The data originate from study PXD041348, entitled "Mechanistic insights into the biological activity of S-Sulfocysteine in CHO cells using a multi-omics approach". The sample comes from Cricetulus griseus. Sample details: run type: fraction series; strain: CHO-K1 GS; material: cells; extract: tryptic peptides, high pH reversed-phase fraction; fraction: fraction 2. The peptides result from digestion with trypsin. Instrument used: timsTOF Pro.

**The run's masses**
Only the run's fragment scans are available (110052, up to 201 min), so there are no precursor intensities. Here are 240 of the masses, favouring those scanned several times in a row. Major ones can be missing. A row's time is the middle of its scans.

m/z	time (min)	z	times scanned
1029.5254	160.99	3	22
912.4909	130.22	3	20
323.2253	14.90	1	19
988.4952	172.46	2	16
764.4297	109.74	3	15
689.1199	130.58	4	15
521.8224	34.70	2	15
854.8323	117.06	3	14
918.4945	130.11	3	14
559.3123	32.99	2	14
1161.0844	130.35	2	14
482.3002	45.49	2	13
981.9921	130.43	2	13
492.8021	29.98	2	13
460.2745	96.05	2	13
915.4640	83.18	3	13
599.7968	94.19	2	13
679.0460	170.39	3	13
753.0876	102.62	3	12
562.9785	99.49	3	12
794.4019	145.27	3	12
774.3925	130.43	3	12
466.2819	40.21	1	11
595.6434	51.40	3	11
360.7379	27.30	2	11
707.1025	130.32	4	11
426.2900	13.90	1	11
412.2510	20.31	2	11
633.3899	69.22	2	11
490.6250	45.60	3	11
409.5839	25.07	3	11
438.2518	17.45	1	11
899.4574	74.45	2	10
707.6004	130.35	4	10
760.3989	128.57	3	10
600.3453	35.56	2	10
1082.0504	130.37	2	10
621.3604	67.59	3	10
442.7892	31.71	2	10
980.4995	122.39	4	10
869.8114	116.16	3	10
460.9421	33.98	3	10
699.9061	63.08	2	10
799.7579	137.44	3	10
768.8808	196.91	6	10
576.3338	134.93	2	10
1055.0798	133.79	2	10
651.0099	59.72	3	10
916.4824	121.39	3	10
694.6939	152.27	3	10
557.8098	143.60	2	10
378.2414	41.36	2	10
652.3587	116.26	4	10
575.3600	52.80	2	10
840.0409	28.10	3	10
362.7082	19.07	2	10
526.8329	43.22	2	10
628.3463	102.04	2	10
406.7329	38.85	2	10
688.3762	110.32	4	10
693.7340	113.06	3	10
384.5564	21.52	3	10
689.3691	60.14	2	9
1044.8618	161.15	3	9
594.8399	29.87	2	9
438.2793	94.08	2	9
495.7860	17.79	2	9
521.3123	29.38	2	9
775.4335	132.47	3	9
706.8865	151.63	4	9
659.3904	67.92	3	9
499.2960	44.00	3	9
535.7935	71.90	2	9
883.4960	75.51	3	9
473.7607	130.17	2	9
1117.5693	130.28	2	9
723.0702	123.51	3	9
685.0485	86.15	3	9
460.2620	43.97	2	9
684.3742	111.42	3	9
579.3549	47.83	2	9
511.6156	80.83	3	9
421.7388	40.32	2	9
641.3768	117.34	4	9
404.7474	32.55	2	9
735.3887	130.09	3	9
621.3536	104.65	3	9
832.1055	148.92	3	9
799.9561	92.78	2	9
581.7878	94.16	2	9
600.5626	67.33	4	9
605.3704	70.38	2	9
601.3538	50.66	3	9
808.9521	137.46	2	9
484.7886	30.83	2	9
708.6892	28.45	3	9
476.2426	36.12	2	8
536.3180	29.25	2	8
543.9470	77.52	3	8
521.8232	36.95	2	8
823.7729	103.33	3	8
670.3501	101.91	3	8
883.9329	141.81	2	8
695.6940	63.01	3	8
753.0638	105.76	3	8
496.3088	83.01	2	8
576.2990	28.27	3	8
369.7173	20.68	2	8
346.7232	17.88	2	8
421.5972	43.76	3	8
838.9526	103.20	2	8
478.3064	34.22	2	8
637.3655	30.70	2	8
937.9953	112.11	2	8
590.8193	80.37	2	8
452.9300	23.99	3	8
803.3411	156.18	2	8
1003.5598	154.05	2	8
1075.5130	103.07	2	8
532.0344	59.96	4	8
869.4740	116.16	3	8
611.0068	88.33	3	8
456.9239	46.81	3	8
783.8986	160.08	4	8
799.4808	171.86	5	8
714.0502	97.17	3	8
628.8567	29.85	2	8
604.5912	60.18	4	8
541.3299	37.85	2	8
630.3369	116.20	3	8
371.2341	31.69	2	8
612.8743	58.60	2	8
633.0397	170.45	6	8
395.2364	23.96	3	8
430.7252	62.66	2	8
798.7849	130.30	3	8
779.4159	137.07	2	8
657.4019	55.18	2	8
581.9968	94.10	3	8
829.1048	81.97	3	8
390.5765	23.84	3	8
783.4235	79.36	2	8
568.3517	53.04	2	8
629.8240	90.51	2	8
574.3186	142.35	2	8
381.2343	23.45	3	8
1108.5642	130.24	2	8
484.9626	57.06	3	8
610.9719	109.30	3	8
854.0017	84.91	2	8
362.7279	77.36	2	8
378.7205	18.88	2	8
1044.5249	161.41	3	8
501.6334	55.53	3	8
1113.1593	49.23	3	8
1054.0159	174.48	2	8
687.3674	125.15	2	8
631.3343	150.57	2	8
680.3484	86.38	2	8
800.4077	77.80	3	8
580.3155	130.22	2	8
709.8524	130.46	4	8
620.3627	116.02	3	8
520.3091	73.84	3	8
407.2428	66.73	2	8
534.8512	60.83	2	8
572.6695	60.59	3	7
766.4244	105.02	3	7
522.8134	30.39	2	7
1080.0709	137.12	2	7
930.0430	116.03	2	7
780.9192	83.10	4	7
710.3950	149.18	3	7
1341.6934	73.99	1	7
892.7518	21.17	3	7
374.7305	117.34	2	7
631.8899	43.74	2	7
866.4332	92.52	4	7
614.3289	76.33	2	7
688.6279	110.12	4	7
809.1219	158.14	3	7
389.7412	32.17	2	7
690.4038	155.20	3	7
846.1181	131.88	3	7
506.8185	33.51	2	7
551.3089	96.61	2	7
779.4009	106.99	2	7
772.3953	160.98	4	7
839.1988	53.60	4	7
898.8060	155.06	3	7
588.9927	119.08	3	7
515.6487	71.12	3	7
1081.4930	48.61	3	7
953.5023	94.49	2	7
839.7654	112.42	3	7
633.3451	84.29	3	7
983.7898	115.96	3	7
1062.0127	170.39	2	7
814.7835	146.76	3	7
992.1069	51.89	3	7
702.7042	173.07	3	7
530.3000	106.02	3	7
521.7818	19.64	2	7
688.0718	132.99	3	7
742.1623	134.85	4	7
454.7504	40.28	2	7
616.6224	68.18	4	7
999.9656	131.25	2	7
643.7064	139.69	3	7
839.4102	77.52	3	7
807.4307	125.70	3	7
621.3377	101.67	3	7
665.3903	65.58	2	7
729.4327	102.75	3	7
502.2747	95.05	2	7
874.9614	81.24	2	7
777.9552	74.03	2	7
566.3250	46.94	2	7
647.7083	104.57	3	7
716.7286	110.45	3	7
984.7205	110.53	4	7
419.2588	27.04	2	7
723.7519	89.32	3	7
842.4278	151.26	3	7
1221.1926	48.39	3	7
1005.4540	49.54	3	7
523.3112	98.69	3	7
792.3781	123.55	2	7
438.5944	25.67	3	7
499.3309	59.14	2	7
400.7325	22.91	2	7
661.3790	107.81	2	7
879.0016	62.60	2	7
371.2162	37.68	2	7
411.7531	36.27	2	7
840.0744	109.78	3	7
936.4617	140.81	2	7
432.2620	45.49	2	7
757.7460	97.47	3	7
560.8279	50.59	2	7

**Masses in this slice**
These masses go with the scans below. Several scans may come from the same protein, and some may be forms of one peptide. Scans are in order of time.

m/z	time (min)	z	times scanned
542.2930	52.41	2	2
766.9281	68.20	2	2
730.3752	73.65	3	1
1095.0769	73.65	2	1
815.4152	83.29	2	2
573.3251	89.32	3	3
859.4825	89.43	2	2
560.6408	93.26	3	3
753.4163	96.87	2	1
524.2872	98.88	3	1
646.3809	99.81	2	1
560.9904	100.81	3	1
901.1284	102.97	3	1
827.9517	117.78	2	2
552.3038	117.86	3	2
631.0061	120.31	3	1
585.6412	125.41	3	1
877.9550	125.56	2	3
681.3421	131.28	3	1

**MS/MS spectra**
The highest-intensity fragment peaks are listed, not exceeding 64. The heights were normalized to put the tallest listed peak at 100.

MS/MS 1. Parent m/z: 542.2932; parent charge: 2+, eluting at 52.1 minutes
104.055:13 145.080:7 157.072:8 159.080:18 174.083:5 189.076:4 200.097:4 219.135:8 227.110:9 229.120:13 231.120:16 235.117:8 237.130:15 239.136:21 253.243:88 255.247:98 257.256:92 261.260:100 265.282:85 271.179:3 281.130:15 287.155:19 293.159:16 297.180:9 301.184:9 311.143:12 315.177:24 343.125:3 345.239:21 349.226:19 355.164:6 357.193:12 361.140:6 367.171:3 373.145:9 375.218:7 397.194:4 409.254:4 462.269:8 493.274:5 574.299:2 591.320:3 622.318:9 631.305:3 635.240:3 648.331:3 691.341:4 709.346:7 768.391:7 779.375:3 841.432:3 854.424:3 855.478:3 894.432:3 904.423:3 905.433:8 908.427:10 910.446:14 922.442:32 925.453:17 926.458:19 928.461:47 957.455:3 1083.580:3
Leading candidate: [+304.2071]-MGESSLR (0.90)
From: SWI/SNF-related matrix-associated actin-dependent regulator of chromatin subfamily A member 5 isoform X2 (Smarca5, A0A9J7JHL2)
Fragment ions:
104.055 13 imm. M
145.080 7 n/a
157.072 8 n/a
159.080 18 n/a
174.083 5 n/a
189.076 4 n/a
200.097 4 n/a
219.135 8 n/a
227.110 9 n/a
229.120 13 n/a
231.120 16 n/a
235.117 8 n/a
237.130 15 n/a
239.136 21 n/a
253.243 88 n/a
255.247 98 n/a
257.256 92 n/a
261.260 100 n/a
265.282 85 n/a
271.179 3 y2-NH3
281.130 15 n/a
287.155 19 y5-H2O++
293.159 16 n/a
297.180 9 n/a
301.184 9 n/a
311.143 12 n/a
315.177 24 n/a
343.125 3 n/a
345.239 21 n/a
349.226 19 n/a
355.164 6 n/a
357.193 12 n/a
361.140 6 n/a
367.171 3 n/a
373.145 9 n/a
375.218 7 n/a
397.194 4 n/a
409.254 4 n/a
462.269 8 y4
493.274 5 b2
574.299 2 n/a
591.320 3 y5
622.318 9 b3
631.305 3 y6-NH3
635.240 3 n/a
648.331 3 y6
691.341 4 b4-H2O
709.346 7 b4
768.391 7 n/a
779.375 3 n/a
841.432 3 n/a
854.424 3 n/a
855.478 3 n/a
894.432 3 n/a
904.423 3 n/a
905.433 8 n/a
908.427 10 n/a
910.446 14 n/a
922.442 32 n/a
925.453 17 n/a
926.458 19 n/a
928.461 47 n/a
957.455 3 n/a
1083.580 3 prec

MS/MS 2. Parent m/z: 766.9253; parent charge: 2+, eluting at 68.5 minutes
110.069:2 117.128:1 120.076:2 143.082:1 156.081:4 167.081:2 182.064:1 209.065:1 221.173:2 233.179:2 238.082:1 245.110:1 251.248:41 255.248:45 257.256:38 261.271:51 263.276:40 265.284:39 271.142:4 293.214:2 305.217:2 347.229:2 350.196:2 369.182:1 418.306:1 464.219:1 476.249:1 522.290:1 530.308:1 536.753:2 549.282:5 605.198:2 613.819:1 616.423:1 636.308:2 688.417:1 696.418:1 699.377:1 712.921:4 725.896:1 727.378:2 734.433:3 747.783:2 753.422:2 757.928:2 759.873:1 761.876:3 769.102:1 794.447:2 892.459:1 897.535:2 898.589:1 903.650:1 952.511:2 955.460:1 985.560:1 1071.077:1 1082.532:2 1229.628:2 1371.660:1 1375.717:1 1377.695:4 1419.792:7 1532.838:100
Leading candidate: not identified

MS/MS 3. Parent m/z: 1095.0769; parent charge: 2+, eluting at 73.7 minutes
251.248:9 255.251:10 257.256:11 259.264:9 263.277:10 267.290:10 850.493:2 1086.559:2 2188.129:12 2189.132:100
Leading candidate: [+304.2071]-QDSINAYNEPNSTK[+304.2071] (0.60) / none of these (0.40)
From: SWI/SNF-related matrix-associated actin-dependent regulator of chromatin subfamily A member 5 isoform X2 (Smarca5, A0A9J7JHL2), if the peptide is right
Fragment ions:
251.248 9 n/a
255.251 10 n/a
257.256 11 n/a
259.264 9 n/a
263.277 10 n/a
267.290 10 n/a
850.493 2 y5
1086.559 2 prec-NH3++
2188.129 12 n/a
2189.132 100 prec

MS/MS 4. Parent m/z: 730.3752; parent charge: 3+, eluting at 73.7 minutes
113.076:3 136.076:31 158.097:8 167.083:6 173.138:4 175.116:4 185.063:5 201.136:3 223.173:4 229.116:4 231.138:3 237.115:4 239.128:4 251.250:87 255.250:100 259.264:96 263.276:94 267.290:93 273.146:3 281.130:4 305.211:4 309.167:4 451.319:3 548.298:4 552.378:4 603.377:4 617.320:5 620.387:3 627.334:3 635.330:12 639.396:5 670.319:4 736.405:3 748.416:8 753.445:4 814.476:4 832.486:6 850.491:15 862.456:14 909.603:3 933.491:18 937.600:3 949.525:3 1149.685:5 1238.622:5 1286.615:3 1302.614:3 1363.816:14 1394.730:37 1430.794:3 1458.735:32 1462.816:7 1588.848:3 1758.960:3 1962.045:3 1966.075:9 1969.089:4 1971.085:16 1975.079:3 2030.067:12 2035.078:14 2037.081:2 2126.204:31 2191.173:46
Leading candidate: [+304.2071]-QDSINAYNEPNSTK[+304.2071] (0.90)
From: SWI/SNF-related matrix-associated actin-dependent regulator of chromatin subfamily A member 5 isoform X2 (Smarca5, A0A9J7JHL2)
Fragment ions:
113.076 3 n/a
136.076 31 imm. Y
158.097 8 n/a
167.083 6 n/a
173.138 4 n/a
175.116 4 n/a
185.063 5 n/a
201.136 3 n/a
223.173 4 n/a
229.116 4 n/a
231.138 3 n/a
237.115 4 n/a
239.128 4 n/a
251.250 87 n/a
255.250 100 n/a
259.264 96 n/a
263.276 94 n/a
267.290 93 n/a
273.146 3 n/a
281.130 4 n/a
305.211 4 tag ion
309.167 4 n/a
451.319 3 y1
548.298 4 b2
552.378 4 n/a
603.377 4 n/a
617.320 5 b3-H2O
620.387 3 n/a
627.334 3 n/a
635.330 12 b3
639.396 5 y3
670.319 4 n/a
736.405 3 y4-NH3
748.416 8 b4
753.445 4 y4
814.476 4 n/a
832.486 6 y5-H2O
850.491 15 y5
862.456 14 b5
909.603 3 n/a
933.491 18 b6
937.600 3 n/a
949.525 3 n/a
1149.685 5 n/a
1238.622 5 y8-H2O
1286.615 3 n/a
1302.614 3 n/a
1363.816 14 n/a
1394.730 37 n/a
1430.794 3 n/a
1458.735 32 n/a
1462.816 7 n/a
1588.848 3 n/a
1758.960 3 n/a
1962.045 3 n/a
1966.075 9 n/a
1969.089 4 n/a
1971.085 16 n/a
1975.079 3 n/a
2030.067 12 n/a
2035.078 14 n/a
2037.081 2 n/a
2126.204 31 n/a
2191.173 46 n/a

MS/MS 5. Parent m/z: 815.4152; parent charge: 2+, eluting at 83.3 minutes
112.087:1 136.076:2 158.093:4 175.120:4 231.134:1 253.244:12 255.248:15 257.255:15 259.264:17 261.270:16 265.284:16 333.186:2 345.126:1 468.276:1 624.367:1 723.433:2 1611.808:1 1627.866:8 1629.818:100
Leading candidate: [+304.2071]-YGVVVC[+57.0215]EADTGR (0.90)
From: Mannose-1-phosphate guanylyltransferase catalytic subunit beta (Gmppb, A0A9J7FWS1)
Fragment ions:
112.087 1 imm. R-NH3
136.076 2 imm. Y
158.093 4 y1-NH3
175.120 4 y1
231.134 1 n/a
253.244 12 n/a
255.248 15 n/a
257.255 15 n/a
259.264 17 n/a
261.270 16 n/a
265.284 16 n/a
333.186 2 y3
345.126 1 n/a
468.276 1 b1
624.367 1 b3
723.433 2 b4
1611.808 1 n/a
1627.866 8 n/a
1629.818 100 prec

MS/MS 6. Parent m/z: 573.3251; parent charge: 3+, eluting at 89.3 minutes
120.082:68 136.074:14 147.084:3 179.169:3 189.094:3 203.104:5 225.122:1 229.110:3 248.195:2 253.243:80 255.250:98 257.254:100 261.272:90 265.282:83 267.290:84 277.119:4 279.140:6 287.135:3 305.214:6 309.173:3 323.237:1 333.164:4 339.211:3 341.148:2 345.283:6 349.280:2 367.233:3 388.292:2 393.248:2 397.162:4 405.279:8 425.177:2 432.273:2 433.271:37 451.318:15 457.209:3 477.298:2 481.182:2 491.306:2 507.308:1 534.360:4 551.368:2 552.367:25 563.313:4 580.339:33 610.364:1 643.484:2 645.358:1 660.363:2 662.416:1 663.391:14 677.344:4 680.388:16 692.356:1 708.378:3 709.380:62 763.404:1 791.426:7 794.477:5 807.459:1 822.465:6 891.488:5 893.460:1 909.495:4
Leading candidate: [+304.2071]-QFELSEQTK[+304.2071] (0.99)
From: Deoxyribonuclease TATDN1 (A0A8C2LS11)
Fragment ions:
120.082 68 imm. F
136.074 14 n/a
147.084 3 n/a
179.169 3 n/a
189.094 3 n/a
203.104 5 n/a
225.122 1 n/a
229.110 3 n/a
248.195 2 n/a
253.243 80 n/a
255.250 98 n/a
257.254 100 n/a
261.272 90 n/a
265.282 83 n/a
267.290 84 n/a
277.119 4 n/a
279.140 6 n/a
287.135 3 n/a
305.214 6 tag ion
309.173 3 n/a
323.237 1 n/a
333.164 4 n/a
339.211 3 n/a
341.148 2 n/a
345.283 6 n/a
349.280 2 n/a
367.233 3 n/a
388.292 2 n/a
393.248 2 n/a
397.162 4 n/a
405.279 8 a1
425.177 2 n/a
432.273 2 n/a
433.271 37 b1
451.318 15 y1
457.209 3 n/a
477.298 2 n/a
481.182 2 n/a
491.306 2 n/a
507.308 1 n/a
534.360 4 y2-H2O
551.368 2 n/a
552.367 25 y2
563.313 4 b2-NH3
580.339 33 b2
610.364 1 n/a
643.484 2 n/a
645.358 1 n/a
660.363 2 n/a
662.416 1 y3-H2O
663.391 14 y3-NH3
677.344 4 n/a
680.388 16 n/a
692.356 1 b3-NH3
708.378 3 n/a
709.380 62 b3
763.404 1 n/a
791.426 7 n/a
794.477 5 n/a
807.459 1 n/a
822.465 6 b4
891.488 5 b5-H2O
893.460 1 n/a
909.495 4 b5

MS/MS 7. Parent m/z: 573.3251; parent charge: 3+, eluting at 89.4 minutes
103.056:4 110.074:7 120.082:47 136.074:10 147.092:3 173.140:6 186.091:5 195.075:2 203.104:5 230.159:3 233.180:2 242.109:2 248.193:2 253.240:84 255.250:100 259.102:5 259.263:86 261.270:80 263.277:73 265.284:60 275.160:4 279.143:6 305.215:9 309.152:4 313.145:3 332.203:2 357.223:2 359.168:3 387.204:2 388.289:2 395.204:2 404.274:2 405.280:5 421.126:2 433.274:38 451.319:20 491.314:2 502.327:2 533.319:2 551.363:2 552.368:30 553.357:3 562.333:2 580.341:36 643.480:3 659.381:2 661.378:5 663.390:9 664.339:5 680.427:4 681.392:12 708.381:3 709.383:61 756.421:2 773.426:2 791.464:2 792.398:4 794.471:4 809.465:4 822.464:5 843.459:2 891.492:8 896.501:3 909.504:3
Same precursor as scan 6 and at about the same time. The peaks in common include scan 6's b1, b2, b3, b4, b5, y1 and y2.
Leading candidate: [+304.2071]-QFELSEQTK[+304.2071] (0.99)
From: Deoxyribonuclease TATDN1 (A0A8C2LS11)
Fragment ions:
103.056 4 n/a
110.074 7 n/a
120.082 47 imm. F
136.074 10 n/a
147.092 3 n/a
173.140 6 n/a
186.091 5 n/a
195.075 2 n/a
203.104 5 n/a
230.159 3 n/a
233.180 2 n/a
242.109 2 n/a
248.193 2 n/a
253.240 84 n/a
255.250 100 n/a
259.102 5 n/a
259.263 86 n/a
261.270 80 n/a
263.277 73 n/a
265.284 60 n/a
275.160 4 n/a
279.143 6 n/a
305.215 9 tag ion
309.152 4 n/a
313.145 3 n/a
332.203 2 y3-NH3++
357.223 2 n/a
359.168 3 n/a
387.204 2 n/a
388.289 2 n/a
395.204 2 n/a
404.274 2 n/a
405.280 5 a1
421.126 2 n/a
433.274 38 b1
451.319 20 y1
491.314 2 n/a
502.327 2 n/a
533.319 2 n/a
551.363 2 n/a
552.368 30 y2
553.357 3 n/a
562.333 2 b2-H2O
580.341 36 b2
643.480 3 n/a
659.381 2 n/a
661.378 5 n/a
663.390 9 n/a
664.339 5 n/a
680.427 4 y3
681.392 12 a3
708.381 3 n/a
709.383 61 b3
756.421 2 n/a
773.426 2 n/a
791.464 2 y4-H2O
792.398 4 n/a
794.471 4 a4
809.465 4 y4
822.464 5 b4
843.459 2 n/a
891.492 8 b5-H2O
896.501 3 y5
909.504 3 b5

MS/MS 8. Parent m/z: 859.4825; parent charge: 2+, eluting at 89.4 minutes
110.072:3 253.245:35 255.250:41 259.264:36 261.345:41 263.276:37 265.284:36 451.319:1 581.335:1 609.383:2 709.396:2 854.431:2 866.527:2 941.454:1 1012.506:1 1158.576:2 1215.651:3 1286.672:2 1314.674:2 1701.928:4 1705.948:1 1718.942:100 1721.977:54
Leading candidate: [+304.2071]-QFELSEQTK[+304.2071] (0.90)
From: Deoxyribonuclease TATDN1 (A0A8C2LS11)
Fragment ions:
110.072 3 n/a
253.245 35 n/a
255.250 41 n/a
259.264 36 n/a
261.345 41 n/a
263.276 37 n/a
265.284 36 n/a
451.319 1 y1
581.335 1 n/a
609.383 2 n/a
709.396 2 b3
854.431 2 n/a
866.527 2 n/a
941.454 1 n/a
1012.506 1 n/a
1158.576 2 n/a
1215.651 3 n/a
1286.672 2 n/a
1314.674 2 n/a
1701.928 4 n/a
1705.948 1 n/a
1718.942 100 n/a
1721.977 54 n/a

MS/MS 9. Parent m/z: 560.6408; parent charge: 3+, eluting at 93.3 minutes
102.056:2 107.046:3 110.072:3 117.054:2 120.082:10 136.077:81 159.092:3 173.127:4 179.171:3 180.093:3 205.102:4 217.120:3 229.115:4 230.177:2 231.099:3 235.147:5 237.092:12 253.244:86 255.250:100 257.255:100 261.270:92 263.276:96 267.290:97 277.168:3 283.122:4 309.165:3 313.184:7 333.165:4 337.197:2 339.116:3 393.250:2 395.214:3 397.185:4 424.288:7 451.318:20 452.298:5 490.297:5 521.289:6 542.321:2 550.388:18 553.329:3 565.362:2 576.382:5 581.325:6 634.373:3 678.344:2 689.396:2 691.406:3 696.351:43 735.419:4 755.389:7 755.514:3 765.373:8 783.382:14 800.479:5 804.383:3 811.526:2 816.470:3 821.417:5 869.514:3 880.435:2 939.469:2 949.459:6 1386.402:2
Leading candidate: [+304.2071]-FEDSPSYVK[+304.2071] (0.99)
From: SWI/SNF-related matrix-associated actin-dependent regulator of chromatin subfamily A member 5 isoform X2 (Smarca5, A0A9J7JHL2)
Fragment ions:
102.056 2 imm. E
107.046 3 n/a
110.072 3 n/a
117.054 2 n/a
120.082 10 imm. F
136.077 81 imm. Y
159.092 3 n/a
173.127 4 n/a
179.171 3 n/a
180.093 3 n/a
205.102 4 n/a
217.120 3 n/a
229.115 4 n/a
230.177 2 n/a
231.099 3 n/a
235.147 5 n/a
237.092 12 n/a
253.244 86 n/a
255.250 100 n/a
257.255 100 n/a
261.270 92 n/a
263.276 96 n/a
267.290 97 n/a
277.168 3 n/a
283.122 4 n/a
309.165 3 n/a
313.184 7 n/a
333.165 4 n/a
337.197 2 n/a
339.116 3 n/a
393.250 2 n/a
395.214 3 n/a
397.185 4 n/a
424.288 7 a1
451.318 20 y1
452.298 5 n/a
490.297 5 n/a
521.289 6 n/a
542.321 2 n/a
550.388 18 y2
553.329 3 a2
565.362 2 n/a
576.382 5 n/a
581.325 6 b2
634.373 3 n/a
678.344 2 b3-H2O
689.396 2 n/a
691.406 3 n/a
696.351 43 b3
735.419 4 n/a
755.389 7 a4
755.514 3 n/a
765.373 8 b4-H2O
783.382 14 b4
800.479 5 y4
804.383 3 n/a
811.526 2 n/a
816.470 3 n/a
821.417 5 n/a
869.514 3 n/a
880.435 2 b5
939.469 2 n/a
949.459 6 b6-H2O
1386.402 2 n/a

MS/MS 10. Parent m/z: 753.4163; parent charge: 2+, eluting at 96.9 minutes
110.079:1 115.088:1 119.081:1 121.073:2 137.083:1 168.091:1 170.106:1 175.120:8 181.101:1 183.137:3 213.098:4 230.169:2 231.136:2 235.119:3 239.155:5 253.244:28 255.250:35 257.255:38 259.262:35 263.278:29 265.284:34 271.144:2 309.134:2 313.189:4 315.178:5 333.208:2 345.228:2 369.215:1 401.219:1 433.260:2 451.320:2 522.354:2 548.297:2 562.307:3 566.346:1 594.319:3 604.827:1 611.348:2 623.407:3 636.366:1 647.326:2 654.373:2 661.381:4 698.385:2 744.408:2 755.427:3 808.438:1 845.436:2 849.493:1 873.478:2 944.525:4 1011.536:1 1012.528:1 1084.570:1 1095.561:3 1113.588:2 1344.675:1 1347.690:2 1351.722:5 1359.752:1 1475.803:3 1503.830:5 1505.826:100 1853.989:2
Leading candidate: [+304.2071]-GAEVFSPPIER (0.90)
From: Zinc phosphodiesterase ELAC protein 2 (Elac2, A0A8C2QNJ3)
Fragment ions:
110.079 1 n/a
115.088 1 n/a
119.081 1 n/a
121.073 2 n/a
137.083 1 n/a
168.091 1 n/a
170.106 1 n/a
175.120 8 y1
181.101 1 n/a
183.137 3 n/a
213.098 4 n/a
230.169 2 n/a
231.136 2 n/a
235.119 3 n/a
239.155 5 n/a
253.244 28 n/a
255.250 35 n/a
257.255 38 n/a
259.262 35 n/a
263.278 29 n/a
265.284 34 n/a
271.144 2 n/a
309.134 2 n/a
313.189 4 n/a
315.178 5 n/a
333.208 2 n/a
345.228 2 n/a
369.215 1 n/a
401.219 1 n/a
433.260 2 n/a
451.320 2 n/a
522.354 2 n/a
548.297 2 n/a
562.307 3 b3
566.346 1 n/a
594.319 3 y5-NH3
604.827 1 n/a
611.348 2 y5
623.407 3 n/a
636.366 1 n/a
647.326 2 n/a
654.373 2 n/a
661.381 4 b4
698.385 2 y6
744.408 2 prec-H2O++
755.427 3 n/a
808.438 1 b5
845.436 2 y7
849.493 1 n/a
873.478 2 n/a
944.525 4 y8
1011.536 1 n/a
1012.528 1 n/a
1084.570 1 n/a
1095.561 3 n/a
1113.588 2 n/a
1344.675 1 n/a
1347.690 2 n/a
1351.722 5 n/a
1359.752 1 n/a
1475.803 3 n/a
1503.830 5 n/a
1505.826 100 prec
1853.989 2 n/a

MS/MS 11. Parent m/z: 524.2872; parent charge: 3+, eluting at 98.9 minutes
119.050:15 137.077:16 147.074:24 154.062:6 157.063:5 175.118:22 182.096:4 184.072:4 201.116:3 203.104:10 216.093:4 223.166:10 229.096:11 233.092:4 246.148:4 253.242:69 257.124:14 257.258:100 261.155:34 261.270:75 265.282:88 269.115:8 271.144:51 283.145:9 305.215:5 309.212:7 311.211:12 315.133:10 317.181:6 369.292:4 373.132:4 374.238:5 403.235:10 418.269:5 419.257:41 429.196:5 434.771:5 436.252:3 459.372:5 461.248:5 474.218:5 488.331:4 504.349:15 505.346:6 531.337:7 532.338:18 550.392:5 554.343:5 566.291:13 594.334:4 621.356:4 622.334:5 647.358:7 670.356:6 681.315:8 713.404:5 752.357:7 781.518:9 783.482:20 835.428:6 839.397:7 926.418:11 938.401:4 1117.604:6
Leading candidate: [+304.2071]-NILSSADYVER (0.99)
From: Syntaxin-4 (Stx4, G3I7C7)
Fragment ions:
119.050 15 n/a
137.077 16 n/a
147.074 24 n/a
154.062 6 n/a
157.063 5 n/a
175.118 22 y1
182.096 4 n/a
184.072 4 n/a
201.116 3 n/a
203.104 10 n/a
216.093 4 n/a
223.166 10 n/a
229.096 11 n/a
233.092 4 n/a
246.148 4 n/a
253.242 69 n/a
257.124 14 n/a
257.258 100 n/a
261.155 34 n/a
261.270 75 n/a
265.282 88 n/a
269.115 8 n/a
271.144 51 n/a
283.145 9 n/a
305.215 5 tag ion
309.212 7 n/a
311.211 12 n/a
315.133 10 n/a
317.181 6 n/a
369.292 4 n/a
373.132 4 n/a
374.238 5 n/a
403.235 10 y3
418.269 5 n/a
419.257 41 b1
429.196 5 n/a
434.771 5 n/a
436.252 3 n/a
459.372 5 n/a
461.248 5 n/a
474.218 5 n/a
488.331 4 n/a
504.349 15 a2
505.346 6 n/a
531.337 7 n/a
532.338 18 b2
550.392 5 n/a
554.343 5 n/a
566.291 13 y4
594.334 4 n/a
621.356 4 n/a
622.334 5 n/a
647.358 7 n/a
670.356 6 n/a
681.315 8 y5
713.404 5 n/a
752.357 7 y6
781.518 9 n/a
783.482 20 n/a
835.428 6 n/a
839.397 7 y7
926.418 11 y8
938.401 4 n/a
1117.604 6 n/a

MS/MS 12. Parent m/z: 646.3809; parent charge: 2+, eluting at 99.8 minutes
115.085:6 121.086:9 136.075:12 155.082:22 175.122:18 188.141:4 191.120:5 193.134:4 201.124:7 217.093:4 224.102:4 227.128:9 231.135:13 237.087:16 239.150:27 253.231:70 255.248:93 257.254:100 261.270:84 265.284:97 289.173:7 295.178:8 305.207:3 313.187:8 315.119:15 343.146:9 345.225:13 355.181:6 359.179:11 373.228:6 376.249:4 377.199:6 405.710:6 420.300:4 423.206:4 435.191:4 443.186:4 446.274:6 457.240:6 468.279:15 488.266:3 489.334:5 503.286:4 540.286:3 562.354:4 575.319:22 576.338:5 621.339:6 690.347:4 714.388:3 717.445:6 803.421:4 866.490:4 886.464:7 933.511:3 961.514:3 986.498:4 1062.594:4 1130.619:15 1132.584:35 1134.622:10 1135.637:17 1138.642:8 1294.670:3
Leading candidate: [+304.2071]-ALLDESLAR (0.90)
From: Integrator complex subunit 12 (Ints12, A0A9J7F5G4)
Fragment ions:
115.085 6 n/a
121.086 9 n/a
136.075 12 n/a
155.082 22 n/a
175.122 18 y1
188.141 4 n/a
191.120 5 n/a
193.134 4 n/a
201.124 7 n/a
217.093 4 n/a
224.102 4 n/a
227.128 9 n/a
231.135 13 n/a
237.087 16 n/a
239.150 27 n/a
253.231 70 n/a
255.248 93 n/a
257.254 100 n/a
261.270 84 n/a
265.284 97 n/a
289.173 7 n/a
295.178 8 n/a
305.207 3 n/a
313.187 8 n/a
315.119 15 n/a
343.146 9 n/a
345.225 13 n/a
355.181 6 n/a
359.179 11 n/a
373.228 6 n/a
376.249 4 b1
377.199 6 n/a
405.710 6 n/a
420.300 4 n/a
423.206 4 n/a
435.191 4 n/a
443.186 4 n/a
446.274 6 y4
457.240 6 n/a
468.279 15 n/a
488.266 3 n/a
489.334 5 b2
503.286 4 n/a
540.286 3 n/a
562.354 4 n/a
575.319 22 y5
576.338 5 n/a
621.339 6 n/a
690.347 4 y6
714.388 3 n/a
717.445 6 b4
803.421 4 y7
866.490 4 n/a
886.464 7 n/a
933.511 3 b6
961.514 3 n/a
986.498 4 n/a
1062.594 4 n/a
1130.619 15 n/a
1132.584 35 n/a
1134.622 10 n/a
1135.637 17 n/a
1138.642 8 n/a
1294.670 3 n/a

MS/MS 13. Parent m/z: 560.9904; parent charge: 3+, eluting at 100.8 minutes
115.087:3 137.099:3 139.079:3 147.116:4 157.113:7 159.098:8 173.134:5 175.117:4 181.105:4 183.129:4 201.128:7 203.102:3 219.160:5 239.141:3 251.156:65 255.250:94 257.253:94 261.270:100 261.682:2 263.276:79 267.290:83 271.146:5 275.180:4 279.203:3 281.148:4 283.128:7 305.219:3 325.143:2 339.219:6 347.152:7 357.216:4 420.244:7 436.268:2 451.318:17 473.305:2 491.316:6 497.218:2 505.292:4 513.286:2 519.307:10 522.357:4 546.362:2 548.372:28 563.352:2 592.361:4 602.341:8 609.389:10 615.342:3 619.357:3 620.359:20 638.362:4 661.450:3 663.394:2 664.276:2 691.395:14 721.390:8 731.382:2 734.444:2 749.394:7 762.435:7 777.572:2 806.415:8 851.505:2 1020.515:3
Leading candidate: [+304.2071]-DVTEGVDIPK[+304.2071] (0.90)
From: Integrator complex subunit 12 (Ints12, A0A9J7F5G4)
Fragment ions:
115.087 3 n/a
137.099 3 n/a
139.079 3 n/a
147.116 4 n/a
157.113 7 n/a
159.098 8 n/a
173.134 5 n/a
175.117 4 n/a
181.105 4 n/a
183.129 4 n/a
201.128 7 n/a
203.102 3 n/a
219.160 5 n/a
239.141 3 n/a
251.156 65 n/a
255.250 94 n/a
257.253 94 n/a
261.270 100 n/a
261.682 2 n/a
263.276 79 n/a
267.290 83 n/a
271.146 5 n/a
275.180 4 n/a
279.203 3 n/a
281.148 4 n/a
283.128 7 n/a
305.219 3 n/a
325.143 2 n/a
339.219 6 n/a
347.152 7 n/a
357.216 4 n/a
420.244 7 b1
436.268 2 n/a
451.318 17 y1
473.305 2 n/a
491.316 6 a2
497.218 2 n/a
505.292 4 n/a
513.286 2 n/a
519.307 10 b2
522.357 4 n/a
546.362 2 n/a
548.372 28 y2
563.352 2 n/a
592.361 4 a3
602.341 8 b3-H2O
609.389 10 n/a
615.342 3 n/a
619.357 3 n/a
620.359 20 b3
638.362 4 n/a
661.450 3 y3
663.394 2 n/a
664.276 2 n/a
691.395 14 n/a
721.390 8 n/a
731.382 2 b4-H2O
734.444 2 n/a
749.394 7 b4
762.435 7 n/a
777.572 2 n/a
806.415 8 b5
851.505 2 n/a
1020.515 3 b7

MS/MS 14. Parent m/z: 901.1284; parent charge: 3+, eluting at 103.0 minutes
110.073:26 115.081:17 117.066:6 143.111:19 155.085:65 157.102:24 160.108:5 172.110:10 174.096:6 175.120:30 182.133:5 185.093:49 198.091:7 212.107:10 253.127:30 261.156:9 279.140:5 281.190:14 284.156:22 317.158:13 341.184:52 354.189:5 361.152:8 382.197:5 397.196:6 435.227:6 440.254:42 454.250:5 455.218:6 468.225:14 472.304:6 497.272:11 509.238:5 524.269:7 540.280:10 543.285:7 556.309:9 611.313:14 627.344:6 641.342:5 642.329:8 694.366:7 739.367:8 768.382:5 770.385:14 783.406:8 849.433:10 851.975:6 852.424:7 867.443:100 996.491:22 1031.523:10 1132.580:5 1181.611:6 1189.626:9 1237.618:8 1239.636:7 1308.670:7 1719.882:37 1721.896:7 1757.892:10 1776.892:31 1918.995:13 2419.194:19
Leading candidate: [+42.0106]-AAVGVGGSAAAAGPGAVSAGALEPGSATAAHR (0.90)
From: Solute carrier family 35 member A2 (Slc35a2, Q99PG7)
Fragment ions:
110.073 26 imm. H
115.081 17 n/a
117.066 6 n/a
143.111 19 n/a
155.085 65 n/a
157.102 24 n/a
160.108 5 n/a
172.110 10 n/a
174.096 6 n/a
175.120 30 y1
182.133 5 n/a
185.093 49 b2
198.091 7 n/a
212.107 10 n/a
253.127 30 n/a
261.156 9 n/a
279.140 5 n/a
281.190 14 n/a
284.156 22 b3
317.158 13 n/a
341.184 52 b4
354.189 5 n/a
361.152 8 n/a
382.197 5 n/a
397.196 6 n/a
435.227 6 n/a
440.254 42 b5
454.250 5 y4
455.218 6 n/a
468.225 14 n/a
472.304 6 n/a
497.272 11 b6
509.238 5 n/a
524.269 7 n/a
540.280 10 n/a
543.285 7 n/a
556.309 9 n/a
611.313 14 n/a
627.344 6 n/a
641.342 5 n/a
642.329 8 n/a
694.366 7 n/a
739.367 8 y16-NH3++
768.382 5 n/a
770.385 14 y8
783.406 8 b10
849.433 10 y9-H2O
851.975 6 n/a
852.424 7 n/a
867.443 100 y9
996.491 22 y10
1031.523 10 n/a
1132.580 5 n/a
1181.611 6 n/a
1189.626 9 n/a
1237.618 8 y13
1239.636 7 n/a
1308.670 7 y14
1719.882 37 y19
1721.896 7 n/a
1757.892 10 n/a
1776.892 31 y20
1918.995 13 y22
2419.194 19 n/a

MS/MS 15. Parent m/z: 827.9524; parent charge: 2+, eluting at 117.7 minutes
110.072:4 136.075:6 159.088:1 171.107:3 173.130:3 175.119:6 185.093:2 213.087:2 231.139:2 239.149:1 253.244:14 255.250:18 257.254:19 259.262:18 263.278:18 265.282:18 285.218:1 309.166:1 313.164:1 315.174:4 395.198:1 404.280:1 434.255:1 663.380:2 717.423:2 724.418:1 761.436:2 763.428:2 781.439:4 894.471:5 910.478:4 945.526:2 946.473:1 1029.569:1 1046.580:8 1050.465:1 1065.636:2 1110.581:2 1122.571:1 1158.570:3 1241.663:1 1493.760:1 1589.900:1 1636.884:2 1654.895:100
Leading candidate: [+304.2071]-EVIDTGYGILDR (0.90)
From: Protein canopy homolog 3 (Cnpy3, A0A061IPQ3)
Fragment ions:
110.072 4 n/a
136.075 6 imm. Y
159.088 1 n/a
171.107 3 n/a
173.130 3 n/a
175.119 6 y1
185.093 2 n/a
213.087 2 n/a
231.139 2 n/a
239.149 1 n/a
253.244 14 n/a
255.250 18 n/a
257.254 19 n/a
259.262 18 n/a
263.278 18 n/a
265.282 18 n/a
285.218 1 n/a
309.166 1 n/a
313.164 1 n/a
315.174 4 n/a
395.198 1 n/a
404.280 1 n/a
434.255 1 b1
663.380 2 n/a
717.423 2 n/a
724.418 1 n/a
761.436 2 b4
763.428 2 n/a
781.439 4 n/a
894.471 5 y8
910.478 4 n/a
945.526 2 n/a
946.473 1 n/a
1029.569 1 n/a
1046.580 8 n/a
1050.465 1 n/a
1065.636 2 n/a
1110.581 2 n/a
1122.571 1 y10
1158.570 3 n/a
1241.663 1 n/a
1493.760 1 n/a
1589.900 1 n/a
1636.884 2 n/a
1654.895 100 prec
Another precursor seems to contribute: [+304.2071]-VQANLDTPDISIEGSDAK[+304.2071] (3+), giving b4 (717.423); y4 (724.418); y5 (781.439); y6 (910.478); b6 (945.526); b7 (1046.580)

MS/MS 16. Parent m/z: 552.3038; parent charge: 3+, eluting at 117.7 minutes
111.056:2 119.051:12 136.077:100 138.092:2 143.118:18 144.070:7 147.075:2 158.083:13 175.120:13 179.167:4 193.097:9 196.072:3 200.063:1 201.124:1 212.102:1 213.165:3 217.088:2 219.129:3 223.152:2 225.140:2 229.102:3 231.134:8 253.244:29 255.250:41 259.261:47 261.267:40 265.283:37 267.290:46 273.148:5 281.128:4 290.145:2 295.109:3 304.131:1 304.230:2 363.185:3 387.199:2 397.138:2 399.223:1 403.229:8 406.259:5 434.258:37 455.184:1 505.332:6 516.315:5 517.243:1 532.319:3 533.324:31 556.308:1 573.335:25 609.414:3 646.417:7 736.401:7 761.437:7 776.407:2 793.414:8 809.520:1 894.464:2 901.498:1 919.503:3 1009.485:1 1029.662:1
The same neutral mass as scan 15, at another charge and at about the same time. Recurring here: scan 15's b1, b4, y1 and y8.
Leading candidate: [+304.2071]-EVIDTGYGILDR (0.99)
From: Protein canopy homolog 3 (Cnpy3, A0A061IPQ3)
Fragment ions:
111.056 2 n/a
119.051 12 n/a
136.077 100 imm. Y
138.092 2 n/a
143.118 18 n/a
144.070 7 n/a
147.075 2 n/a
158.083 13 n/a
175.120 13 y1
179.167 4 n/a
193.097 9 n/a
196.072 3 n/a
200.063 1 n/a
201.124 1 n/a
212.102 1 n/a
213.165 3 n/a
217.088 2 n/a
219.129 3 n/a
223.152 2 n/a
225.140 2 n/a
229.102 3 n/a
231.134 8 n/a
253.244 29 n/a
255.250 41 n/a
259.261 47 n/a
261.267 40 n/a
265.283 37 n/a
267.290 46 n/a
273.148 5 n/a
281.128 4 n/a
290.145 2 y2
295.109 3 n/a
304.131 1 n/a
304.230 2 n/a
363.185 3 n/a
387.199 2 n/a
397.138 2 n/a
399.223 1 internal-GILD
403.229 8 y3
406.259 5 a1
434.258 37 b1
455.184 1 n/a
505.332 6 a2
516.315 5 y4
517.243 1 n/a
532.319 3 n/a
533.324 31 b2
556.308 1 y5-NH3
573.335 25 y5
609.414 3 n/a
646.417 7 b3
736.401 7 y6
761.437 7 b4
776.407 2 y7-NH3
793.414 8 y7
809.520 1 n/a
894.464 2 y8
901.498 1 b6-H2O
919.503 3 b6
1009.485 1 y9
1029.662 1 n/a

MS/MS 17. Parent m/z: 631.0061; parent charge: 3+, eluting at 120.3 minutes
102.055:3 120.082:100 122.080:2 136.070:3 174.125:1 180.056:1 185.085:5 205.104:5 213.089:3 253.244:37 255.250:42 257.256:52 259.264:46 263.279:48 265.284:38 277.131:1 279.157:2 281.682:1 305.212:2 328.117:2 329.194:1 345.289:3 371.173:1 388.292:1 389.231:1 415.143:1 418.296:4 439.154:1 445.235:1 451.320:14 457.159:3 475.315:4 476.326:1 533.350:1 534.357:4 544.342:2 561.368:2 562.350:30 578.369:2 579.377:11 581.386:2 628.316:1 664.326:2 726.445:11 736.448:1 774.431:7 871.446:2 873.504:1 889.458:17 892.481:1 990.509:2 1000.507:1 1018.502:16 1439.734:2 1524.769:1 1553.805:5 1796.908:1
Leading candidate: [+304.2071]-LGSPDDEFFQK[+304.2071] (0.99)
From: Syntaxin-4 (Stx4, G3I7C7)
Fragment ions:
102.055 3 imm. E
120.082 100 imm. F
122.080 2 n/a
136.070 3 n/a
174.125 1 n/a
180.056 1 n/a
185.085 5 n/a
205.104 5 n/a
213.089 3 n/a
253.244 37 n/a
255.250 42 n/a
257.256 52 n/a
259.264 46 n/a
263.279 48 n/a
265.284 38 n/a
277.131 1 n/a
279.157 2 n/a
281.682 1 y2-NH3++
305.212 2 tag ion
328.117 2 n/a
329.194 1 n/a
345.289 3 n/a
371.173 1 n/a
388.292 1 n/a
389.231 1 n/a
415.143 1 internal-SPDD
418.296 4 b1
439.154 1 n/a
445.235 1 n/a
451.320 14 y1
457.159 3 internal-PDDE
475.315 4 b2
476.326 1 n/a
533.350 1 n/a
534.357 4 a3
544.342 2 b3-H2O
561.368 2 y2-H2O
562.350 30 b3
578.369 2 n/a
579.377 11 y2
581.386 2 n/a
628.316 1 n/a
664.326 2 n/a
726.445 11 y3
736.448 1 n/a
774.431 7 b5
871.446 2 b6-H2O
873.504 1 y4
889.458 17 b6
892.481 1 n/a
990.509 2 a7
1000.507 1 n/a
1018.502 16 b7
1439.734 2 n/a
1524.769 1 n/a
1553.805 5 n/a
1796.908 1 n/a

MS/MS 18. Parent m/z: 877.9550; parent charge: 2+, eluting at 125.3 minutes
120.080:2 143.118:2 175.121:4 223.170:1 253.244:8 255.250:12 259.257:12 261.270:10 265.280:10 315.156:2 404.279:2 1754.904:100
Leading candidate: [+304.2071]-VVAIGEC[+57.0215]GLDFDR (0.60) / none of these (0.40)
From: Deoxyribonuclease TATDN1 (A0A8C2LS11), if the peptide is right
Fragment ions:
120.080 2 imm. F
143.118 2 n/a
175.121 4 y1
223.170 1 n/a
253.244 8 n/a
255.250 12 n/a
259.257 12 n/a
261.270 10 n/a
265.280 10 n/a
315.156 2 n/a
404.279 2 b1
1754.904 100 prec

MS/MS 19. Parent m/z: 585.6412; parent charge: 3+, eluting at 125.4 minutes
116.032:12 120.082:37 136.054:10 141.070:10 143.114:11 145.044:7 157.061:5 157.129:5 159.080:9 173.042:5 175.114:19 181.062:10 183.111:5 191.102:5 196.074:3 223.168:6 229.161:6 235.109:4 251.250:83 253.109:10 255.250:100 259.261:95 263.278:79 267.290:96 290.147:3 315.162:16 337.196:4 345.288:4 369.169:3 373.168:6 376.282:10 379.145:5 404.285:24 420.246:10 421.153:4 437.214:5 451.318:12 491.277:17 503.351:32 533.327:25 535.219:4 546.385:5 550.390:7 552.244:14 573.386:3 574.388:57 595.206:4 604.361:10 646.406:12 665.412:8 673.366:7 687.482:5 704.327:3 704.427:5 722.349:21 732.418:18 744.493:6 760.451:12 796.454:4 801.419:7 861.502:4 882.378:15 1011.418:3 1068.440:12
Leading candidate: [+304.2071]-VVAIGEC[+57.0215]GLDFDR (0.99)
From: Deoxyribonuclease TATDN1 (A0A8C2LS11)
Fragment ions:
116.032 12 n/a
120.082 37 imm. F
136.054 10 n/a
141.070 10 n/a
143.114 11 n/a
145.044 7 n/a
157.061 5 n/a
157.129 5 n/a
159.080 9 n/a
173.042 5 n/a
175.114 19 n/a
181.062 10 n/a
183.111 5 n/a
191.102 5 n/a
196.074 3 n/a
223.168 6 n/a
229.161 6 n/a
235.109 4 n/a
251.250 83 n/a
253.109 10 n/a
255.250 100 n/a
259.261 95 n/a
263.278 79 n/a
267.290 96 n/a
290.147 3 y2
315.162 16 n/a
337.196 4 n/a
345.288 4 n/a
369.169 3 n/a
373.168 6 n/a
376.282 10 n/a
379.145 5 n/a
404.285 24 b1
420.246 10 n/a
421.153 4 n/a
437.214 5 y3
451.318 12 n/a
491.277 17 n/a
503.351 32 b2
533.327 25 n/a
535.219 4 y4-NH3
546.385 5 n/a
550.390 7 n/a
552.244 14 y4
573.386 3 n/a
574.388 57 b3
595.206 4 n/a
604.361 10 n/a
646.406 12 n/a
665.412 8 n/a
673.366 7 n/a
687.482 5 n/a
704.327 3 n/a
704.427 5 n/a
722.349 21 y6
732.418 18 n/a
744.493 6 b5
760.451 12 n/a
796.454 4 n/a
801.419 7 n/a
861.502 4 n/a
882.378 15 y7
1011.418 3 y8
1068.440 12 y9
Another precursor seems to contribute: [+304.2071]-DLINEAMDVK[+304.2071] (3+), giving y1 (451.318); b2 (533.327); y2 (550.390); b3 (646.406); y3 (665.412); b4 (760.451); y4 (796.454)

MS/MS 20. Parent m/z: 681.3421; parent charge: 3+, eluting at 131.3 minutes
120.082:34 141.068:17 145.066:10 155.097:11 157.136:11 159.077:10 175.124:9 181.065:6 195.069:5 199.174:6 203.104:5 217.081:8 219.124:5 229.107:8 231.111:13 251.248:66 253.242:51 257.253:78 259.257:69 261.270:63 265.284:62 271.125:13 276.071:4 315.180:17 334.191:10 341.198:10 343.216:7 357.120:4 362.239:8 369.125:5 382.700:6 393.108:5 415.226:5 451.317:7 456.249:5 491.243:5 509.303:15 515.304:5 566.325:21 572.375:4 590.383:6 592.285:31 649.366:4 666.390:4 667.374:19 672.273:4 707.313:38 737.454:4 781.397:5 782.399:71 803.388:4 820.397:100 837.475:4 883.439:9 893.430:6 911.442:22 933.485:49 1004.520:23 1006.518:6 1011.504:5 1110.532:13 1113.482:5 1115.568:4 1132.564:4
Leading candidate: not identified
Some peaks fit a peptide that may have been co-isolated: [+304.2071]-GFGTDEQAIIDC[+57.0215]LGSR (3+), giving b2 (509.303); b3 (566.325); y5 (592.285); b4 (667.374); y6 (707.313); b5 (782.399); y7 (820.397); b6 (911.442); y8 (933.485); y9 (1004.520); b8 (1110.532)

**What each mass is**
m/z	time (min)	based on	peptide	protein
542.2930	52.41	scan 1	[+304.2071]-MGESSLR	Smarca5
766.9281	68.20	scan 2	not assigned	-
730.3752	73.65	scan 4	[+304.2071]-QDSINAYNEPNSTK[+304.2071]	Smarca5
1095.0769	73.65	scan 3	[+304.2071]-QDSINAYNEPNSTK[+304.2071] (uncertain)	Smarca5, if the peptide is right
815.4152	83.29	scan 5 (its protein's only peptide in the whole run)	[+304.2071]-YGVVVC[+57.0215]EADTGR	Gmppb (rests on one peptide)
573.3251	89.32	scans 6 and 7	[+304.2071]-QFELSEQTK[+304.2071]	Deoxyribonuclease TATDN1 (A0A8C2LS11)
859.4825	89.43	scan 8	[+304.2071]-QFELSEQTK[+304.2071]	Deoxyribonuclease TATDN1 (A0A8C2LS11)
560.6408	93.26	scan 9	[+304.2071]-FEDSPSYVK[+304.2071]	Smarca5
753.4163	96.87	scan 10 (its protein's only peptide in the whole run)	[+304.2071]-GAEVFSPPIER	Elac2 (rests on one peptide)
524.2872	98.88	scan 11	[+304.2071]-NILSSADYVER	Stx4
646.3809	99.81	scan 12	[+304.2071]-ALLDESLAR	Ints12
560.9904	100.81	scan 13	[+304.2071]-DVTEGVDIPK[+304.2071]	Ints12
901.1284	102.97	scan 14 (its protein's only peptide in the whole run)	[+42.0106]-AAVGVGGSAAAAGPGAVSAGALEPGSATAAHR	Slc35a2 (rests on one peptide)
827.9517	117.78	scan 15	[+304.2071]-EVIDTGYGILDR	Cnpy3
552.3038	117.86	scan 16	[+304.2071]-EVIDTGYGILDR	Cnpy3
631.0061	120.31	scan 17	[+304.2071]-LGSPDDEFFQK[+304.2071]	Stx4
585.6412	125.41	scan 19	[+304.2071]-VVAIGEC[+57.0215]GLDFDR	Deoxyribonuclease TATDN1 (A0A8C2LS11)
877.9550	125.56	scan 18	[+304.2071]-VVAIGEC[+57.0215]GLDFDR (uncertain)	Deoxyribonuclease TATDN1 (A0A8C2LS11), if the peptide is right
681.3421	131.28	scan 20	not assigned	-

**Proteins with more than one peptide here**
- Scans 1, 4 and 9: 3 peptides of SWI/SNF-related matrix-associated actin-dependent regulator of chromatin subfamily A member 5 isoform X2 (Smarca5, A0A9J7JHL2). These scans cover residues 176-184, 547-560 and 703-709 of its 1060 residues. Scan 3 may belong here too.
- Scans 6, 7, 8 and 19: 2 peptides of Deoxyribonuclease TATDN1 (A0A8C2LS11). These scans cover residues 108-120 and 136-144 of its 296 residues. Scan 18 may belong here too.
- Scans 11 and 17: 2 peptides of Syntaxin-4 (Stx4, G3I7C7). These scans cover residues 34-44 and 244-254 of its 298 residues.
- Scans 12 and 13: 2 peptides of Integrator complex subunit 12 (Ints12, A0A9J7F5G4). These scans cover residues 38-46 and 111-120 of its 466 residues.